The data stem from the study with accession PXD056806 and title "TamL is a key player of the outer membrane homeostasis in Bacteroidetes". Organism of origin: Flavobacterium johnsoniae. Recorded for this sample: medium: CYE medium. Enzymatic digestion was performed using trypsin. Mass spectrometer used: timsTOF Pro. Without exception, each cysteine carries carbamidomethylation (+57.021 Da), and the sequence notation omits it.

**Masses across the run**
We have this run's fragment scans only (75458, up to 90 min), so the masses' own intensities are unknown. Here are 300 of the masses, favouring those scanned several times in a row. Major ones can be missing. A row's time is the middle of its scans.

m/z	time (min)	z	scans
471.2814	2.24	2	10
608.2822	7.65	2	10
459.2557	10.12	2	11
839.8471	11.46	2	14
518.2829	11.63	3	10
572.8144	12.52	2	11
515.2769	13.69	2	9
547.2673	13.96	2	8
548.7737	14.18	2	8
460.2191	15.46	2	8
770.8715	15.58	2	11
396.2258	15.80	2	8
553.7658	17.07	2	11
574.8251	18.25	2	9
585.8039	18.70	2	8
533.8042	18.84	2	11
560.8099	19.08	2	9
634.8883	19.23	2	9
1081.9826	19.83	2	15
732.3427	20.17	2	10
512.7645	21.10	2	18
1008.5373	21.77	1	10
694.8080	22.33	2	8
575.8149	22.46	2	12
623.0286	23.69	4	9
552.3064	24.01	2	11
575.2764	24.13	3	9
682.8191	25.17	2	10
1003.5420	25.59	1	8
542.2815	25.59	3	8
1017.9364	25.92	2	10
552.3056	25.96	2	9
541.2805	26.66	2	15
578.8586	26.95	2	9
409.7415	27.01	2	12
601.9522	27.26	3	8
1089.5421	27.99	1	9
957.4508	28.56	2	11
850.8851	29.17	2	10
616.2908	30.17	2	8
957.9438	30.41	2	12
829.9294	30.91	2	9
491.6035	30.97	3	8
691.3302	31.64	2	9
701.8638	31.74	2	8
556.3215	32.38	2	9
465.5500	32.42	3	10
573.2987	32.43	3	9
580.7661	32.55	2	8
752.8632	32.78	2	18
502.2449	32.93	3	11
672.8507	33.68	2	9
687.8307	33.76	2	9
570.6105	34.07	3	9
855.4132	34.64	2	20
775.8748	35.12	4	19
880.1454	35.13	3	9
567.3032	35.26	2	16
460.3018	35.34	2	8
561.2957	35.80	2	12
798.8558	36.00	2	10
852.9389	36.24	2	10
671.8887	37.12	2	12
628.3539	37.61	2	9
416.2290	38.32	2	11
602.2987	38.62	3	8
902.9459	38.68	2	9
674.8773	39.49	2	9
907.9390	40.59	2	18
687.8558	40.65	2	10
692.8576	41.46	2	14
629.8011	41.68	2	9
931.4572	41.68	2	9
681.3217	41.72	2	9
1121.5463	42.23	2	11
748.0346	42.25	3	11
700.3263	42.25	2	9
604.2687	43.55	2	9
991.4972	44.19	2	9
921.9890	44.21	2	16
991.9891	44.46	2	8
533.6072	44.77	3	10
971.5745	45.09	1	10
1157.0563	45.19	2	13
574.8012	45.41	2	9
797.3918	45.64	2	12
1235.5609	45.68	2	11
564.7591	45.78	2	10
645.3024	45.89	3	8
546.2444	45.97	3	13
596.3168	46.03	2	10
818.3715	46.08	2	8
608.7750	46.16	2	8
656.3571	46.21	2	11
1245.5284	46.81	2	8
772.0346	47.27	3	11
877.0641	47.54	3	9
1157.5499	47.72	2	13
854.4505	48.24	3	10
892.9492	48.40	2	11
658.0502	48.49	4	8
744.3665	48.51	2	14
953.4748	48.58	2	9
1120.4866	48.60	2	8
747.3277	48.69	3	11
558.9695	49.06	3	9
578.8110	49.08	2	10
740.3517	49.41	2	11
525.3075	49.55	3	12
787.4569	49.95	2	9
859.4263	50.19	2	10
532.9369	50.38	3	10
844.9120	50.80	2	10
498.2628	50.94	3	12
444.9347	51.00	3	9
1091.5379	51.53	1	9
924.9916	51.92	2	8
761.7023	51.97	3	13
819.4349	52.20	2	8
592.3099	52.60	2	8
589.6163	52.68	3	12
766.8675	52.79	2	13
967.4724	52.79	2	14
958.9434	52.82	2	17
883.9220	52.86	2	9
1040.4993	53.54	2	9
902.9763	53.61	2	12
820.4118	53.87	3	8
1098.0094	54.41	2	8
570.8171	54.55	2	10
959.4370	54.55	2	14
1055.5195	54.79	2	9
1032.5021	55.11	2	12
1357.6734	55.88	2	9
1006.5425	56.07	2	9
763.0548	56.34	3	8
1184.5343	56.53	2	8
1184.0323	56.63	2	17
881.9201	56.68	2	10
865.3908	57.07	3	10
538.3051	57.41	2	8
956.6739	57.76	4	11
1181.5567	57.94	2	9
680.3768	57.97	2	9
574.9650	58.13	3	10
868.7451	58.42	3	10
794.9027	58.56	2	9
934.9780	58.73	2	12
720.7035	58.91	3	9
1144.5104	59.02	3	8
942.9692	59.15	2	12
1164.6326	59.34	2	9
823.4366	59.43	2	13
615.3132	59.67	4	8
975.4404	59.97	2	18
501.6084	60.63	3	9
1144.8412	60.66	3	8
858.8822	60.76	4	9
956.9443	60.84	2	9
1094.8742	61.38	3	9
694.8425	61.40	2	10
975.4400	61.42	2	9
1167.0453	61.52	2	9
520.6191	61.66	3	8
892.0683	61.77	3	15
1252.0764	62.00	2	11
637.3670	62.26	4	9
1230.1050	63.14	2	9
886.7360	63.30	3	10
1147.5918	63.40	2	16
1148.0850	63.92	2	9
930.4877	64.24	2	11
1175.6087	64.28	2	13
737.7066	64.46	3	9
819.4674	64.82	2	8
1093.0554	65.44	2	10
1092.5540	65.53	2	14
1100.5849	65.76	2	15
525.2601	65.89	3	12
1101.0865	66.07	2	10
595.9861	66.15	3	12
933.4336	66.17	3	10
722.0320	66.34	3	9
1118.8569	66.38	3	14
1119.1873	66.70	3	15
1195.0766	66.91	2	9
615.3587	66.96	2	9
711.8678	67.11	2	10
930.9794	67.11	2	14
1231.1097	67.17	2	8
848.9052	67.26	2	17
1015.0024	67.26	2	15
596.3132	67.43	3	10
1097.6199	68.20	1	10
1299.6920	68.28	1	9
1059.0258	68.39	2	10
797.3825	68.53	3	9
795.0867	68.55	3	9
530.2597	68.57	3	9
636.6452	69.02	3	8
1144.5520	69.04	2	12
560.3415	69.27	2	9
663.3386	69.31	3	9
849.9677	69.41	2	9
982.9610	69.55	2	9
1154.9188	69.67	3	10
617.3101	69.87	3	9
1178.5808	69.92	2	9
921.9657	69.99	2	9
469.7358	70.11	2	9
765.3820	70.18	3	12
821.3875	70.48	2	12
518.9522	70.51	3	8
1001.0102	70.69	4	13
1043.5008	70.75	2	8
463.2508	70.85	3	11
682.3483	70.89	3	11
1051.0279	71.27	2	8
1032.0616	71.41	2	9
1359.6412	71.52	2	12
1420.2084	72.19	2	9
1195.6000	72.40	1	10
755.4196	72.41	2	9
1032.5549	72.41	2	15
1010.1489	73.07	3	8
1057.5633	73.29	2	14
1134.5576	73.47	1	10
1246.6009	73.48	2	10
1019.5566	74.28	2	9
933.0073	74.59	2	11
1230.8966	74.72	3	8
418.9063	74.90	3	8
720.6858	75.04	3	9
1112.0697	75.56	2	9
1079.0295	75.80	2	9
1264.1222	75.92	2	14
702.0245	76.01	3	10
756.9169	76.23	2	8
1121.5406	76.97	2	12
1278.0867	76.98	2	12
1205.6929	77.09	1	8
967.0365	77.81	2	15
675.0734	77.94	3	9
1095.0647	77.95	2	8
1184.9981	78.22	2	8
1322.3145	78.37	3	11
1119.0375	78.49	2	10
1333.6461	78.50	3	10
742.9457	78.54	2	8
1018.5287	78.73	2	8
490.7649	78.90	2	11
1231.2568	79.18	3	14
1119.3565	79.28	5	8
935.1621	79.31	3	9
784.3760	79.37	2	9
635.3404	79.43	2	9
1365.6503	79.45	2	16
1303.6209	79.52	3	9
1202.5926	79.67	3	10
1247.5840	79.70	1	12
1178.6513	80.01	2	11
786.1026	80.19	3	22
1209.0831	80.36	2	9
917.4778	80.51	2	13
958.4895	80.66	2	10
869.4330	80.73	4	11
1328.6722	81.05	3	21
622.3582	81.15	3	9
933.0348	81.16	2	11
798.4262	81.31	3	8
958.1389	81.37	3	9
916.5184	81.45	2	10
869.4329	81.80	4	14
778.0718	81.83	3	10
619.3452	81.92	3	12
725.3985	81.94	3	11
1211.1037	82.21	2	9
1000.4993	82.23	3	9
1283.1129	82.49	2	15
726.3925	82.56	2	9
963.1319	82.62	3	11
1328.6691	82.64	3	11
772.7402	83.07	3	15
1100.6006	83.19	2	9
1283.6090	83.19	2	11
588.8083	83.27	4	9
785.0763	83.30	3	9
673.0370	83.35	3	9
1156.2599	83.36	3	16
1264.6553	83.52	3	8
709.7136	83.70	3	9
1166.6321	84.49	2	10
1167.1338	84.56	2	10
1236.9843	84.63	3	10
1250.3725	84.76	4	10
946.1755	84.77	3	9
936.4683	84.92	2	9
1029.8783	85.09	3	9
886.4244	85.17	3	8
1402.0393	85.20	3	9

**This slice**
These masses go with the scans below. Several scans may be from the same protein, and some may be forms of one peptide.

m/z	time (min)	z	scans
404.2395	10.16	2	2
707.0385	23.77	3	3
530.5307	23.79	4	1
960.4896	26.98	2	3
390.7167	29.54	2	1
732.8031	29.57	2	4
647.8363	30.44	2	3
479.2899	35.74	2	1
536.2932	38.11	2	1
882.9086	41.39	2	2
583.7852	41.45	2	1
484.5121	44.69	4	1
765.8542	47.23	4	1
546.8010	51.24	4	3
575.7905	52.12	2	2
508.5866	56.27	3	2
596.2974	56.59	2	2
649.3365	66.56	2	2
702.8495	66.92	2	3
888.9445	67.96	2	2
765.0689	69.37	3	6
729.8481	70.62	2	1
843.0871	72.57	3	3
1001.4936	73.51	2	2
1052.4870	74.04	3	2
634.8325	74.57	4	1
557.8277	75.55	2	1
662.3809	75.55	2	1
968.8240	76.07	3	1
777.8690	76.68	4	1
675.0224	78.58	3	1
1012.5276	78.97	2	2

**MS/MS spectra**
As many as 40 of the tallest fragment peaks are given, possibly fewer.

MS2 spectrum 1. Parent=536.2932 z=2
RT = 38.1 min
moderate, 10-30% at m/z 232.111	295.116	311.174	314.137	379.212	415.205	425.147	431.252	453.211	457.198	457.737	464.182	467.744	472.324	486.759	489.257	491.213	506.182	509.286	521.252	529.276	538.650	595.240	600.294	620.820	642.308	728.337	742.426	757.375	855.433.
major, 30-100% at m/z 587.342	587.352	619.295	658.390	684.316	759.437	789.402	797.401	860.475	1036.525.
What each peak is: 472.324: y_4, 587.352: y_5, 658.390: y_6, 759.437: y_7
Peptide: NPTTADALLR
Certainty: 0.99
Other possibilities: nothing close
From: DNA topoisomerase (ATP-hydrolyzing) (SAMN05444388_105218, A0A1M5P320)

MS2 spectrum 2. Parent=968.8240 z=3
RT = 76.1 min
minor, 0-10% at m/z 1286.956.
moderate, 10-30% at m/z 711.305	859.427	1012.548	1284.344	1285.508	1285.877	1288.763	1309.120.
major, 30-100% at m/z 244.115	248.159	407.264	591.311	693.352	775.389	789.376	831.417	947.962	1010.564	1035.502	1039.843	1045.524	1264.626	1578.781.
What each peak is: no assignments
Peptide: unknown

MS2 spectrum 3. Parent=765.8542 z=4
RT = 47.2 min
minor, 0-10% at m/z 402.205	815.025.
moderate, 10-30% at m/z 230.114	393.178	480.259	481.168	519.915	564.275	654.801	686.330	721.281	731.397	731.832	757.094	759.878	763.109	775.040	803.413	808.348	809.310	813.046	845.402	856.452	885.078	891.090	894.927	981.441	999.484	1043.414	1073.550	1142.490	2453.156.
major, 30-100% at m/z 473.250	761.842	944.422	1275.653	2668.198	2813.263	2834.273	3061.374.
What each peak is: 230.114: b_2, 393.178: b_3, 473.250: y_9++, 480.259: y_4, 721.281: b_6-NH3, 775.040: y_21+++, 845.402: y_16++, 894.927: y_17++, 944.422: y_25+++, 1073.550: y_10, 1275.653: y_12, 2668.198: y_24, 2813.263: y_25-H2O
Peptide: TQYSEEYHSFVN(+0.98)GQNTTQGGTHLAAYR
Certainty: 0.45
Other possibilities: TQYSEEYHSFVNGQN(+0.98)TTQGGTHLAAYR (confidence 0.25); TQYSEEYHSFVNGQ(+0.98)NTTQGGTHLAAYR (confidence 0.10); other (confidence 0.20)
The site of the modification is ambiguous.
From: DNA topoisomerase (ATP-hydrolyzing) (SAMN05444388_105218, A0A1M5P320)

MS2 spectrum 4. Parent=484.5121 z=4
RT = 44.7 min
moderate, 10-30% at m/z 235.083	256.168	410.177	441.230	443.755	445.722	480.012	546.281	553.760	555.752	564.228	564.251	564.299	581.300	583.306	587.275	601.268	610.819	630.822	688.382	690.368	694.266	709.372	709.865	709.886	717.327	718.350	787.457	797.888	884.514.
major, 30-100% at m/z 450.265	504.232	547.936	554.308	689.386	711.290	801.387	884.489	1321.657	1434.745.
What each peak is: 441.230: y_12+++, 450.265: y_4, 480.012: prec-H2O++++, 688.382: y_6, 709.372: y_13-NH3++, 787.457: y_7, 797.888: y_14++, 884.489: y_8, 1321.657: y_12, 1434.745: y_13
Peptide: IKVCLADNHPVTHFGVK
Certainty: 0.90
Other possibilities: nothing close
From: DNA-binding response regulator (BKM63_09940, A0A1J7CK67)

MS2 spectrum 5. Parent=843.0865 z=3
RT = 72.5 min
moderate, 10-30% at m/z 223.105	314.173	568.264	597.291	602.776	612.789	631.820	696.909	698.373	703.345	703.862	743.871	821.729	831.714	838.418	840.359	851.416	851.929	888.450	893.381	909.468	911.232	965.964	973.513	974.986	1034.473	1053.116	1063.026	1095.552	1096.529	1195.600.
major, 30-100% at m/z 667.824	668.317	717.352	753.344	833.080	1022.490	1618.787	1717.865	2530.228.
What each peak is: 223.105: a_2, 602.776: b_10-NH3++, 667.824: b_11++, 717.352: b_12++, 743.871: b_13-H2O++, 893.381: b_7, 909.468: y_8, 1618.787: b_14, 1717.865: b_15
Peptide: SYFKDHDQISIVANVGNFSMVR
Certainty: 0.60
Other possibilities: other (confidence 0.40)
From: DNA-binding response regulator (BKM63_09940, A0A1J7CK67), if the peptide is right

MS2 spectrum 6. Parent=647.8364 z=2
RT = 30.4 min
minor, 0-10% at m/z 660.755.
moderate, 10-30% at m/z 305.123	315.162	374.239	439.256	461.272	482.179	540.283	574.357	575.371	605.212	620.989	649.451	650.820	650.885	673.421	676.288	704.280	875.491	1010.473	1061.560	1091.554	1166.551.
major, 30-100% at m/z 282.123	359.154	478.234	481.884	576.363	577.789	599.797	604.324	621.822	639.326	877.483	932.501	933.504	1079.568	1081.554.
What each peak is: 359.154: internal GSDV, 461.272: y_4, 540.283: y_10++, 574.357: y_5, 604.324: y_11++, 605.212: b_6-NH3, 639.326: prec-NH3++, 673.421: y_6, 704.280: b_7-NH3, 875.491: y_8, 932.501: y_9, 1061.560: y_10-H2O, 1079.568: y_10
Peptide: SQFGSDVLEGKK
Certainty: 0.99
Other possibilities: nothing close
From: Leucine dehydrogenase (SAMN05444388_10660, A0A1M5PV76)

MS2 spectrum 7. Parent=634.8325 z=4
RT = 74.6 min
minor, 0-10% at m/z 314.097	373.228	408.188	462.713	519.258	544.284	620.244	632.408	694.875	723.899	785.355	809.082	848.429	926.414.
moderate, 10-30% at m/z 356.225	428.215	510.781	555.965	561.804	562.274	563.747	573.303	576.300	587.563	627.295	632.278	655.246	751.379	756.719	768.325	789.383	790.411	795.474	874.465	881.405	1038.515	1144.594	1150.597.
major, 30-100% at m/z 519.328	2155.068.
What each peak is: 519.258: b_10++, 519.328: y_4, 632.408: y_5, 789.383: b_15-NH3++, 790.411: b_8-H2O, 795.474: y_6, 1144.594: y_9, 1150.597: b_11
Peptide: IGVISNSHDNIIEDSFYIPFKK
Certainty: 0.90
Other possibilities: nothing close
From: Multimeric flavodoxin WrbA (SAMN05444388_101760, A0A1M6Q7A5)

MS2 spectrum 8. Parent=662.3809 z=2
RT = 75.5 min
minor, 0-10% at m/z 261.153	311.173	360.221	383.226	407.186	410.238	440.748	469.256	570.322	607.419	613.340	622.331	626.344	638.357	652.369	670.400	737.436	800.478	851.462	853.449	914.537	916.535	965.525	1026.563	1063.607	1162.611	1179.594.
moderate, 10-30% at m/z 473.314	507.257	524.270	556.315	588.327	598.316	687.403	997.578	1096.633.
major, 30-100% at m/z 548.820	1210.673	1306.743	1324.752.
What each peak is: 261.153: y_2, 311.173: internal T(-18.01)NL, 360.221: y_3, 410.238: b_4, 473.314: y_4, 507.257: b_5-NH3, 548.820: y_10++, 570.322: y_5-H2O, 588.327: y_5, 687.403: y_6, 800.478: y_7, 851.462: b_8, 914.537: y_8, 997.578: y_9, 1063.607: b_10, 1096.633: y_10, 1210.673: y_11
Peptide: LNVT(-18.01)NLVDLVNK
Certainty: 0.90
Other possibilities: nothing close
From: DNA-binding response regulator (BKM63_09940, A0A1J7CK67)

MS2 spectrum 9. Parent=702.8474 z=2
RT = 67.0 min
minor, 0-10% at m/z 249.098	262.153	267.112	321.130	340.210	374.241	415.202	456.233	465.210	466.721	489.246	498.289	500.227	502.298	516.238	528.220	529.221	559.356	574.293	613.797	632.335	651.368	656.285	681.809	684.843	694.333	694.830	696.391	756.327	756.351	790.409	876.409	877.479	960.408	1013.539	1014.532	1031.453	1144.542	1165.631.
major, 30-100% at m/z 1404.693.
What each peak is: 374.241: y_3, 500.227: a_5, 502.298: y_5, 516.238: b_10++, 528.220: b_5, 632.335: y_6-NH3, 694.333: prec-NH3++, 694.830: prec-NH3++ isotope, 756.327: b_7, 877.479: y_8, 960.408: b_9, 1014.532: y_9, 1031.453: b_10, 1144.542: b_11, 1404.693: prec
Peptide: GDFAHEVFGALNK
Certainty: 0.99
Other possibilities: nothing close
From: 2-dehydro-3-deoxyphosphogluconate aldolase / (4S)-4-hydroxy-2-oxoglutarate aldolase (SAMN05444388_10715, A0A1M6YIA2)

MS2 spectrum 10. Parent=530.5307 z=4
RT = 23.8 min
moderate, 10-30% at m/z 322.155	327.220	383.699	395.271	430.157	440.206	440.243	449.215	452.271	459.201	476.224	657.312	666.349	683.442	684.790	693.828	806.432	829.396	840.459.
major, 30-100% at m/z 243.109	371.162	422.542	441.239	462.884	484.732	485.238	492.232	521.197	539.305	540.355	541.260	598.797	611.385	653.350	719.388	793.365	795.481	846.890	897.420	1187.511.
What each peak is: 395.271: b_4-NH3, 430.157: internal ADEN, 440.206: y_8-H2O++, 440.243: y_4, 449.215: y_8++, 476.224: y_9-NH3++, 484.732: y_9++, 539.305: y_5, 540.355: b_6, 611.385: b_7, 653.350: y_6, 897.420: y_8
Peptide: AKVIAGAANNQLADENVHGAR
Certainty: 0.90
Other possibilities: nothing close
From: Leucine dehydrogenase (SAMN05444388_10660, A0A1M5PV76)

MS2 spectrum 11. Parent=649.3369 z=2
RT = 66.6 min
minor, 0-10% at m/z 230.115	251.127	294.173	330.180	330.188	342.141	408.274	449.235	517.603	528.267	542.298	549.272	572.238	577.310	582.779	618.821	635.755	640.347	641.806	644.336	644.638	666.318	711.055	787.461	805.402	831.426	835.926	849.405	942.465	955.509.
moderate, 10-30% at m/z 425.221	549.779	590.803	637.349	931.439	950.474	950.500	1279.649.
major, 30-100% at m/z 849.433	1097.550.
What each peak is: 330.180: b_3-H2O, 425.221: y_7++, 449.235: b_4, 528.267: b_5-H2O, 549.272: y_9++, 590.803: y_10-H2O++, 637.349: y_5, 831.426: y_7-H2O, 849.433: y_7, 950.474: y_8, 1097.550: y_9
Peptide: VTFTPDETIFK
Certainty: 0.90
Other possibilities: nothing close
From: DNA topoisomerase (ATP-hydrolyzing) (SAMN05444388_105218, A0A1M5P320)

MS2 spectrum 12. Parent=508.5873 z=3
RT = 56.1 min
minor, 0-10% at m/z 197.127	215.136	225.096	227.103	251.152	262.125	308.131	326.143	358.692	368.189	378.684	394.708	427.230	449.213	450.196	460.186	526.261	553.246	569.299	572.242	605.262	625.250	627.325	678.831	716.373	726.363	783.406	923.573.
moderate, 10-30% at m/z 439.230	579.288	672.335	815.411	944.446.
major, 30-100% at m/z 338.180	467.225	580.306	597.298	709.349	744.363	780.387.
What each peak is: no assignments
Peptide: no reliable match

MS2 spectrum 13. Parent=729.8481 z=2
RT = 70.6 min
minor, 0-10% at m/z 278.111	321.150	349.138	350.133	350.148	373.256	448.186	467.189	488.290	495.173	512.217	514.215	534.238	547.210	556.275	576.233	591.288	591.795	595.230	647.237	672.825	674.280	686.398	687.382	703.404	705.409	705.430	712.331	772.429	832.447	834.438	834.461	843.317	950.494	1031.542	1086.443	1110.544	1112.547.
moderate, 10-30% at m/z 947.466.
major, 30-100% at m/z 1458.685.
What each peak is: 278.111: b_3, 350.133: internal AYD, 373.256: y_3, 488.290: y_4, 495.173: internal YDES, 512.217: b_5, 591.288: y_10++, 672.825: y_11++, 703.404: y_6, 832.447: y_7, 843.317: b_8, 947.466: y_8, 1086.443: b_10, 1110.544: y_9, 1458.685: prec
Peptide: GGYAYDESKDVVR
Certainty: 0.99
Other possibilities: nothing close
From: DUF2911 domain-containing protein (Fjoh_4199, A5FC63)

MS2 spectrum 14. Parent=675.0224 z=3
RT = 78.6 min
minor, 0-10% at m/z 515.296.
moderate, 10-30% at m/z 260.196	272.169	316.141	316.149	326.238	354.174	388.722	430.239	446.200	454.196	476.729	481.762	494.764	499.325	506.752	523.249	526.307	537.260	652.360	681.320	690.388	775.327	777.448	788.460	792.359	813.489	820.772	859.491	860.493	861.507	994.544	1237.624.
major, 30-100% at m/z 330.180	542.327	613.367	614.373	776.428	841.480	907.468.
What each peak is: 260.196: y_2, 316.149: internal SDL, 326.238: b_3, 354.174: internal APNA, 388.722: y_7++, 446.200: internal YAPN, 542.327: y_5, 613.367: y_6, 776.428: y_7, 788.460: b_7, 841.480: b_8-H2O, 859.491: b_8, 907.468: y_8
Peptide: IVIFSDLAEQMYAPNAIK
Certainty: 0.90
Other possibilities: nothing close
From: DNA-binding response regulator (BKM63_09940, A0A1J7CK67)

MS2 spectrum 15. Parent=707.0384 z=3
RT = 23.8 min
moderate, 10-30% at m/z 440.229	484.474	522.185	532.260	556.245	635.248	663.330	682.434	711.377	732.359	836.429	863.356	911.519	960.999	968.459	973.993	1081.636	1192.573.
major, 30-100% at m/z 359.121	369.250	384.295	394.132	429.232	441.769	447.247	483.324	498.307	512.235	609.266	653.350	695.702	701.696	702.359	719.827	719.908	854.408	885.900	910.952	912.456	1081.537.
What each peak is: 359.121: internal DEN, 440.229: y_4, 447.247: b_10-NH3++, 483.324: b_5, 532.260: y_10-H2O++, 653.350: y_6, 682.434: b_8, 854.408: y_17++, 910.952: y_18++, 968.459: y_9, 1081.537: y_10, 1192.573: y_11-NH3
Peptide: AKVIAGAANNQLADENVHGAR
Certainty: 0.90
Other possibilities: nothing close
From: Leucine dehydrogenase (SAMN05444388_10660, A0A1M5PV76)

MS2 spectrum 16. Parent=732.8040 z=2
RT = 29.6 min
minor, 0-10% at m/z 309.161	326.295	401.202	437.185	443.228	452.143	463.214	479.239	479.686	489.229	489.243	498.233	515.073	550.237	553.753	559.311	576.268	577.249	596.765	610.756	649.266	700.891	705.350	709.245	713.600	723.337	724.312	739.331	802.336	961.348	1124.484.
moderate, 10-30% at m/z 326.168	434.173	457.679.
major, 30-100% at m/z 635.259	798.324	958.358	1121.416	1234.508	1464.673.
What each peak is: 326.168: b_3-H2O, 437.185: internal IYC, 479.686: y_7++, 489.229: b_4-H2O, 635.259: y_5, 649.266: b_5-H2O, 798.324: y_6, 958.358: y_7, 1121.416: y_8, 1234.508: y_9
Peptide: ETIYCYSDEER
Certainty: 0.99
Other possibilities: nothing close
From: DNA topoisomerase (ATP-hydrolyzing) (SAMN05444388_105218, A0A1M5P320)

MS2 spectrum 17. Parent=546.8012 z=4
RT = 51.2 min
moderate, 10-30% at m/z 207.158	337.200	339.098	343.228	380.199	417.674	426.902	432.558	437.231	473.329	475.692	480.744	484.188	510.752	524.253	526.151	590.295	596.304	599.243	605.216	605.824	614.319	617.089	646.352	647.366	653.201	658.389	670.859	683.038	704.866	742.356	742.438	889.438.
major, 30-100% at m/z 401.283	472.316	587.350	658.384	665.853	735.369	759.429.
Against scan 1, this peptide measures about 1112.60 Da heavier. Shared peaks include scan 1's y_4, y_5, y_6 and y_7.
What each peak is: 343.228: b_3, 380.199: internal HKN, 401.283: y_3, 472.316: y_4, 587.350: y_5, 605.824: b_10-NH3++, 614.319: b_10++, 658.389: y_6, 704.866: b_12-NH3++, 735.369: b_6, 759.429: y_7
Peptide: TKLDNYLHKNPTTADALLR
Certainty: 0.90
Other possibilities: nothing close
From: DNA topoisomerase (ATP-hydrolyzing) (SAMN05444388_105218, A0A1M5P320)

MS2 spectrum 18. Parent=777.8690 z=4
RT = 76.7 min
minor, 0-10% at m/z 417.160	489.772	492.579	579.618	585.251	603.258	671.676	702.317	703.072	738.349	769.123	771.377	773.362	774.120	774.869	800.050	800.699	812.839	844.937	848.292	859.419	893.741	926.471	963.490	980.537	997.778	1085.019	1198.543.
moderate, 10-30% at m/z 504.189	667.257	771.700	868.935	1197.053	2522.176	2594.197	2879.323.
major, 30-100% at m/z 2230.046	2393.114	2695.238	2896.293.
What each peak is: 417.160: internal DTAE, 489.772: y_8++, 579.618: y_14+++, 671.676: y_16+++, 703.072: y_23++++, 773.362: prec-H2O++++, 868.935: y_14++, 1197.053: y_19++, 2230.046: y_18, 2393.114: y_19, 2522.176: y_20, 2879.323: y_24-NH3, 2896.293: y_24
Peptide: VISDTAEYGCYLFDHACKPLLTEFMK
Certainty: 0.90
Other possibilities: nothing close
From: Ketol-acid reductoisomerase (NADP(+)) (ilvC, A5FFY3)

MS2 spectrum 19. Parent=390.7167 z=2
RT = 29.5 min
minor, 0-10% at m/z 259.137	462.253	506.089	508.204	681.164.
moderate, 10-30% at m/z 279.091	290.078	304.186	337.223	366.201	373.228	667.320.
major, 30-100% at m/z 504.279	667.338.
What each peak is: 504.279: y_5, 667.338: y_6
Peptide: LYQAASK
Certainty: 0.90
Other possibilities: nothing close
From: Leucine dehydrogenase (SAMN05444388_10660, A0A1M5PV76)

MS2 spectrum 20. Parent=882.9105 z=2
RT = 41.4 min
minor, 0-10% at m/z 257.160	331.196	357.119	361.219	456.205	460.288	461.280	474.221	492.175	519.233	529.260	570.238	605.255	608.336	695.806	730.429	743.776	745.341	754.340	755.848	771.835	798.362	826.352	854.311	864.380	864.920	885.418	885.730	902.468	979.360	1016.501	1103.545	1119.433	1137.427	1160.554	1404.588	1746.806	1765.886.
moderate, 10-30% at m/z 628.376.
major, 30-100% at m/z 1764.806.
What each peak is: 257.160: y_2-NH3, 361.219: y_3, 456.205: b_5-H2O, 460.288: y_4, 474.221: b_5, 605.255: b_6, 628.376: y_6, 745.341: y_15-H2O++, 754.340: y_15++, 826.352: y_17++, 979.360: b_10, 1016.501: y_10, 1103.545: y_11, 1119.433: b_12-H2O, 1137.427: b_12, 1160.554: y_12, 1404.588: b_15, 1764.806: prec
Peptide: LGSTDMGSDDGTPAVSVR
Certainty: 0.99
Other possibilities: nothing close
From: DNA topoisomerase (ATP-hydrolyzing) (SAMN05444388_105218, A0A1M5P320)

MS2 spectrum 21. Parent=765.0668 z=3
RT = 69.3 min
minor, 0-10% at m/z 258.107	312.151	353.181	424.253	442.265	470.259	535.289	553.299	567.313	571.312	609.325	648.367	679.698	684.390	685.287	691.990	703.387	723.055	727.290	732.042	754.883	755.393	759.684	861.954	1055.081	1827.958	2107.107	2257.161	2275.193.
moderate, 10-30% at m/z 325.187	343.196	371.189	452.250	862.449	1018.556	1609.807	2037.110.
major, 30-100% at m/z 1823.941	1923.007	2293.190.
What each peak is: 258.107: b_3, 343.196: a_4, 353.181: b_4-H2O, 371.189: b_4, 442.265: a_5, 452.250: b_5-H2O, 470.259: b_5, 553.299: b_6-H2O, 571.312: b_6, 684.390: b_7, 754.883: y_13++, 861.954: y_15++, 862.449: y_15++ isotope, 1018.556: y_18++, 1609.807: y_14, 1823.941: y_16, 1923.007: y_17, 2107.107: y_19, 2293.190: prec
Peptide: EGAIVTITDINEEKLYQAASK
Certainty: 0.90
Other possibilities: nothing close
From: Leucine dehydrogenase (SAMN05444388_10660, A0A1M5PV76)

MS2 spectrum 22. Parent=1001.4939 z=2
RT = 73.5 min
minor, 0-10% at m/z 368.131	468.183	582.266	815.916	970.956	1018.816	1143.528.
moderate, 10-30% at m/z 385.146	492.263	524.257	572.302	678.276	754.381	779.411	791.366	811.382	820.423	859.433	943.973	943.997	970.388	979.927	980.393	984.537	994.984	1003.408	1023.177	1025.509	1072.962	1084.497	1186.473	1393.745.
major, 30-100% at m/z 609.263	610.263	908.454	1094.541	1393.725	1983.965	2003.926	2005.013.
What each peak is: 492.263: y_4, 609.263: b_5, 678.276: b_6-H2O, 791.366: b_7-H2O, 908.454: b_8, 943.973: y_17++, 1094.541: y_10, 1393.725: y_13
Peptide: DHDQISIVANVGNFSMVR
Certainty: 0.60
Other possibilities: other (confidence 0.40)
From: DNA-binding response regulator (BKM63_09940, A0A1J7CK67), if the peptide is right

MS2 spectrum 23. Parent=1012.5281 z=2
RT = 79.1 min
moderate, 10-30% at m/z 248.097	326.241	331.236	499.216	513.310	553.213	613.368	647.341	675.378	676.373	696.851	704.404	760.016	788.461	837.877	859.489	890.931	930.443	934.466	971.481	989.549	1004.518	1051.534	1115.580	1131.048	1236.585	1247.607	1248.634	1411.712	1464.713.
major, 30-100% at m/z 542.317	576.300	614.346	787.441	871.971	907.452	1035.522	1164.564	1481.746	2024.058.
What each peak is: 326.241: b_3, 331.236: y_3, 613.368: y_6, 675.378: b_6, 788.461: b_7, 859.489: b_8, 1035.522: y_9, 1164.564: y_10, 1464.713: b_13-NH3, 1481.746: b_13
Peptide: IVIFSDLAEQMYAPNAIK with an M+1 precursor
Certainty: 0.15
Other possibilities: IVIFSDLAEQ(+0.98)MYAPNAIK (confidence 0.15); IVIFSDLAEQMYAPN(+0.98)AIK (confidence 0.05); other (confidence 0.65)
From: DNA-binding response regulator (BKM63_09940, A0A1J7CK67), if the peptide is right

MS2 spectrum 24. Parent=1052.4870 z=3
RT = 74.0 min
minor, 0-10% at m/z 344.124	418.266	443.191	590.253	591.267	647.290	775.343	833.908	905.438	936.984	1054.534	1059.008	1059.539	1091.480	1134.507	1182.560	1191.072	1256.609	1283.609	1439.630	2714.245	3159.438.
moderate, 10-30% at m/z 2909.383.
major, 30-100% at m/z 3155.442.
What each peak is: 344.124: b_3, 418.266: y_4, 443.191: b_4, 590.253: b_5, 647.290: b_6, 775.343: b_7, 833.908: y_14++, 1134.507: y_19++, 1182.560: y_20-NH3++, 1191.072: y_20++, 1283.609: y_22++, 1439.630: b_25-H2O++, 2909.383: y_25, 3155.442: prec
Peptide: MDPVFGQLSFDDHEQIVFCNDKDTGLK
Certainty: 0.90
Other possibilities: nothing close
From: Leucine dehydrogenase (SAMN05444388_10660, A0A1M5PV76)

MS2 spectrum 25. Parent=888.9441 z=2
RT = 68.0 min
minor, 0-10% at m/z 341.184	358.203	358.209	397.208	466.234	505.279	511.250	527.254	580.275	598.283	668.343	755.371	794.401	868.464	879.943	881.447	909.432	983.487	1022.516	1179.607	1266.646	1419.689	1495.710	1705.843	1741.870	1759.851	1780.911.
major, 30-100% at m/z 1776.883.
What each peak is: 341.184: y_3-NH3, 358.209: y_3, 397.208: b_4, 505.279: y_4, 511.250: b_5, 580.275: b_6-H2O, 598.283: b_6, 668.343: y_5, 755.371: y_6, 794.401: b_8, 868.464: y_7, 879.943: prec-H2O++, 909.432: b_9, 983.487: y_8, 1022.516: b_10, 1179.607: y_10, 1266.646: y_11, 1419.689: b_13, 1495.710: y_13, 1705.843: y_15, 1776.883: prec
Peptide: APLDNSPVDISYFPNK
Certainty: 0.99
Other possibilities: nothing close
From: DUF2911 domain-containing protein (Fjoh_4199, A5FC63)

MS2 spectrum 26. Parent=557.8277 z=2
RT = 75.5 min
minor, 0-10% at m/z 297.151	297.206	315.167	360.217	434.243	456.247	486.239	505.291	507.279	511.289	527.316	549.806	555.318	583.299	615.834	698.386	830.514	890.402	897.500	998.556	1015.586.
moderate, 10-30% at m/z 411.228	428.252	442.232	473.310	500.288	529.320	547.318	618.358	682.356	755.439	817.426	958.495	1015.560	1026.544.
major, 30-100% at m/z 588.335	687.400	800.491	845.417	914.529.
Against scan 8, the neutral mass is about 209.11 Da lighter. The peaks in common include that scan's y_4, y_5, y_6, y_7 and y_8.
What each peak is: 297.151: b_3-H2O, 315.167: b_3, 411.228: b_4-NH3, 428.252: b_4, 442.232: internal NLVD, 473.310: y_4, 527.316: b_5, 588.335: y_5, 687.400: y_6, 755.439: b_7, 800.491: y_7, 897.500: y_8-NH3, 914.529: y_8, 998.556: y_9-NH3, 1015.586: y_9
Peptide: VTNLVDLVNK
Certainty: 0.99
Other possibilities: nothing close
From: DNA-binding response regulator (BKM63_09940, A0A1J7CK67)

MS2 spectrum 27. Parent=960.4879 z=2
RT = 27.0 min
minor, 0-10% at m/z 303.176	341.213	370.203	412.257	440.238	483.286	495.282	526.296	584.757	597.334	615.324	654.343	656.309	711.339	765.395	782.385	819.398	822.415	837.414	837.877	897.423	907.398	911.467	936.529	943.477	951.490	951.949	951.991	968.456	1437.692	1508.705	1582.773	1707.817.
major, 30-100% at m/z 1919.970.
Compared with scan 10, the neutral mass is about 199.13 Da lighter. Recurring here: scan 10's y_4 and y_8. Shifted by that mass: scan 10's b_7 to 412.257 (b_5 here).
What each peak is: 303.176: y_3, 341.213: b_4, 412.257: b_5, 440.238: y_4, 483.286: b_6, 597.334: b_7, 782.385: y_7, 822.415: b_9-NH3, 897.423: y_8, 951.490: prec-H2O++, 951.991: prec-NH3++, 968.456: y_9, 1437.692: y_13, 1508.705: y_14, 1707.817: y_17, 1919.970: prec
Peptide: VIAGAANNQLADENVHGAR
Certainty: 0.99
Other possibilities: nothing close
From: Leucine dehydrogenase (SAMN05444388_10660, A0A1M5PV76)

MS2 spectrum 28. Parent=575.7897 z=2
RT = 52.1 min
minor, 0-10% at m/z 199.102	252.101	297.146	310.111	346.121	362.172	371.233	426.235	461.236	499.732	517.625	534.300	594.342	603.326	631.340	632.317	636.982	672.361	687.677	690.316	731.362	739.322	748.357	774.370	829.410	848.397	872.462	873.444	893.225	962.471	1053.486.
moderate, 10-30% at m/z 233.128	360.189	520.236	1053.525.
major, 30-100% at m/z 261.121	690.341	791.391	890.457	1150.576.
What each peak is: 233.128: a_2, 261.121: b_2, 346.121: internal SEE, 360.189: b_3, 461.236: b_4, 520.236: y_4, 631.340: b_6, 690.341: y_6, 774.370: y_7-NH3, 791.391: y_7, 829.410: b_8-H2O, 872.462: y_8-H2O, 873.444: y_8-NH3, 890.457: y_8, 1053.525: y_9, 1150.576: prec
Peptide: PYVTGISEER
Certainty: 0.99
Other possibilities: nothing close
From: Leucine dehydrogenase (SAMN05444388_10660, A0A1M5PV76)

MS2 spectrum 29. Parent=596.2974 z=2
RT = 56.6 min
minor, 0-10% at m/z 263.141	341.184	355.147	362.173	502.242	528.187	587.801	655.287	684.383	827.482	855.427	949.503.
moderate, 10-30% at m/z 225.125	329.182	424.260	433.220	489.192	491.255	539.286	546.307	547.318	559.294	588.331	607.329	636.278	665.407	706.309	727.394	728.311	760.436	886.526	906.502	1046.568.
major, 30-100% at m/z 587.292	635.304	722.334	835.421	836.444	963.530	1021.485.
What each peak is: 502.242: y_9-H2O++, 539.286: b_6-H2O, 587.292: prec-H2O++, 635.304: y_5, 722.334: y_6, 835.421: y_7, 1021.485: y_9
Peptide: GLGEISPDEFK
Certainty: 0.90
Other possibilities: nothing close
From: DNA topoisomerase (ATP-hydrolyzing) (SAMN05444388_105218, A0A1M5P320)

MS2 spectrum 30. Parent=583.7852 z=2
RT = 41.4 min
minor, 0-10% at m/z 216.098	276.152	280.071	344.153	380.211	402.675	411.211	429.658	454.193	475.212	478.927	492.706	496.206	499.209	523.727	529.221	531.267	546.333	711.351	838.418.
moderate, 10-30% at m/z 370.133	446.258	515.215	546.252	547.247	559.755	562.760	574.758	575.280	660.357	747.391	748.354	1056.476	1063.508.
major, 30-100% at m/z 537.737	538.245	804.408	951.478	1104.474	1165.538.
Compared with scan 6, the neutral mass is about 128.10 Da lighter. Shifted by that mass: that scan's y_5 to 446.258 (y_4 here), y_8 to 747.391 (y_7 here), y_9 to 804.408 (y_8 here), y_10 to 951.478 (y_9 here).
What each peak is: 216.098: b_2, 446.258: y_4, 531.267: y_10-H2O++, 575.280: prec-NH3++, 660.357: y_6, 747.391: y_7, 804.408: y_8, 951.478: y_9
Peptide: SQFGSDVLEGK
Certainty: 0.99
Other possibilities: nothing close
From: Leucine dehydrogenase (SAMN05444388_10660, A0A1M5PV76)

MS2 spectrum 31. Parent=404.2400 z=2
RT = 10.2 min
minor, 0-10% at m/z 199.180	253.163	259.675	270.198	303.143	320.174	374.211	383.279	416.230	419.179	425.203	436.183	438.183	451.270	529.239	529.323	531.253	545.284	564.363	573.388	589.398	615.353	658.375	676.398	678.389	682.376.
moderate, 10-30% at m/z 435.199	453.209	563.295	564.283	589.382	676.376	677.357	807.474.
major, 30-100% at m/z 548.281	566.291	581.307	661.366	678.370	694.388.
What each peak is: no assignments
Peptide: no reliable match

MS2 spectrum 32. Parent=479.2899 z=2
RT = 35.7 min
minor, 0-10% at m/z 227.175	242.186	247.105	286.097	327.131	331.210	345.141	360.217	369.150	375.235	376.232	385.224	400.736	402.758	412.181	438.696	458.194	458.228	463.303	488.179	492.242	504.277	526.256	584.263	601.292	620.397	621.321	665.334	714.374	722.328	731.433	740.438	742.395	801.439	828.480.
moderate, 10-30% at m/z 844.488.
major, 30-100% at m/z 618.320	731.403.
What each peak is: 227.175: b_2, 327.131: internal NET-H2O, 345.141: internal NET, 375.235: y_3, 504.277: y_4, 601.292: y_5-NH3, 618.320: y_5, 714.374: y_6-NH3, 731.403: y_6, 844.488: y_7
Peptide: IIINETVR
Certainty: 0.99
Other possibilities: nothing close
From: DNA-binding response regulator (BKM63_09940, A0A1J7CK67)

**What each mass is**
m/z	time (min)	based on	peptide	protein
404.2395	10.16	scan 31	unknown	-
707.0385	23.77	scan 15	AKVIAGAANNQLADENVHGAR	Leucine dehydrogenase (A0A1M5PV76)
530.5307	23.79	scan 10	AKVIAGAANNQLADENVHGAR	Leucine dehydrogenase (A0A1M5PV76)
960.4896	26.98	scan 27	VIAGAANNQLADENVHGAR	Leucine dehydrogenase (A0A1M5PV76)
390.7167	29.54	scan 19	LYQAASK	Leucine dehydrogenase (A0A1M5PV76)
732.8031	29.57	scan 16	ETIYCYSDEER	DNA topoisomerase (ATP-hydrolyzing) (A0A1M5P320)
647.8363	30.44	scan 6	SQFGSDVLEGKK	Leucine dehydrogenase (A0A1M5PV76)
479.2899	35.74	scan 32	IIINETVR	DNA-binding response regulator (A0A1J7CK67)
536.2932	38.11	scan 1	NPTTADALLR	DNA topoisomerase (ATP-hydrolyzing) (A0A1M5P320)
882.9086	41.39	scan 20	LGSTDMGSDDGTPAVSVR	DNA topoisomerase (ATP-hydrolyzing) (A0A1M5P320)
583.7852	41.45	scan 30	SQFGSDVLEGK	Leucine dehydrogenase (A0A1M5PV76)
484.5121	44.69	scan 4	IKVCLADNHPVTHFGVK	DNA-binding response regulator (A0A1J7CK67)
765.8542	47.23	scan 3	TQYSEEYHSFVN(+0.98)GQNTTQGGTHLAAYR (site uncertain)	DNA topoisomerase (ATP-hydrolyzing) (A0A1M5P320)
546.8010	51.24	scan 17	TKLDNYLHKNPTTADALLR	DNA topoisomerase (ATP-hydrolyzing) (A0A1M5P320)
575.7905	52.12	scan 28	PYVTGISEER	Leucine dehydrogenase (A0A1M5PV76)
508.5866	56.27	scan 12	unknown	-
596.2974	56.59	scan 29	GLGEISPDEFK	DNA topoisomerase (ATP-hydrolyzing) (A0A1M5P320)
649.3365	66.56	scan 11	VTFTPDETIFK	DNA topoisomerase (ATP-hydrolyzing) (A0A1M5P320)
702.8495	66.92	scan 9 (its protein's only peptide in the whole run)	GDFAHEVFGALNK	2-dehydro-3-deoxyphosphogluconate aldolase / (4S)-4-hydroxy-2-oxoglutarate aldolase (A0A1M6YIA2) (rests on one peptide)
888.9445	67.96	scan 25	APLDNSPVDISYFPNK	DUF2911 domain-containing protein (A5FC63)
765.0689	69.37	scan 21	EGAIVTITDINEEKLYQAASK	Leucine dehydrogenase (A0A1M5PV76)
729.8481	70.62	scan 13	GGYAYDESKDVVR	DUF2911 domain-containing protein (A5FC63)
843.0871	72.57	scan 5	SYFKDHDQISIVANVGNFSMVR (uncertain)	DNA-binding response regulator (A0A1J7CK67), if the peptide is right
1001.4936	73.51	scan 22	DHDQISIVANVGNFSMVR (uncertain)	DNA-binding response regulator (A0A1J7CK67), if the peptide is right
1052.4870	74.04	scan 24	MDPVFGQLSFDDHEQIVFCNDKDTGLK	Leucine dehydrogenase (A0A1M5PV76)
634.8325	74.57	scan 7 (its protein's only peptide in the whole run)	IGVISNSHDNIIEDSFYIPFKK	Multimeric flavodoxin WrbA (A0A1M6Q7A5) (rests on one peptide)
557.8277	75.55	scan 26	VTNLVDLVNK	DNA-binding response regulator (A0A1J7CK67)
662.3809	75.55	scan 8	LNVT(-18.01)NLVDLVNK	DNA-binding response regulator (A0A1J7CK67)
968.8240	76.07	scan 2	unknown	-
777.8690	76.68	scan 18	VISDTAEYGCYLFDHACKPLLTEFMK	ilvC
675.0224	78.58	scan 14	IVIFSDLAEQMYAPNAIK	DNA-binding response regulator (A0A1J7CK67)
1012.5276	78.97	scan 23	IVIFSDLAEQMYAPNAIK with an M+1 precursor (only a guess)	DNA-binding response regulator (A0A1J7CK67), if the peptide is right

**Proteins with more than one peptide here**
- Scans 1, 3, 11, 16, 17, 20 and 29: 7 peptides of DNA topoisomerase (ATP-hydrolyzing) (SAMN05444388_105218, A0A1M5P320). These scans cover residues 164-174, 246-272, 317-334, 343-361, 531-541 and 559-569 of its 622 residues.
- Scans 4, 8, 14, 26 and 32: 5 peptides of DNA-binding response regulator (BKM63_09940, A0A1J7CK67). These scans cover residues 2-18, 78-95, 123-130 and 191-202 of its 209 residues. Scans 5, 22 and 23 may belong here too.
- Scans 6, 10, 15, 19, 21, 24, 27, 28 and 30: 8 peptides of Leucine dehydrogenase (SAMN05444388_10660, A0A1M5PV76). These scans cover residues 39-65, 170-179, 203-214, 234-254 and 292-312 of its 393 residues.
- Scans 13 and 25: 2 peptides of DUF2911 domain-containing protein (Fjoh_4199, A5FC63). These scans cover residues 26-41 and 131-143 of its 187 residues.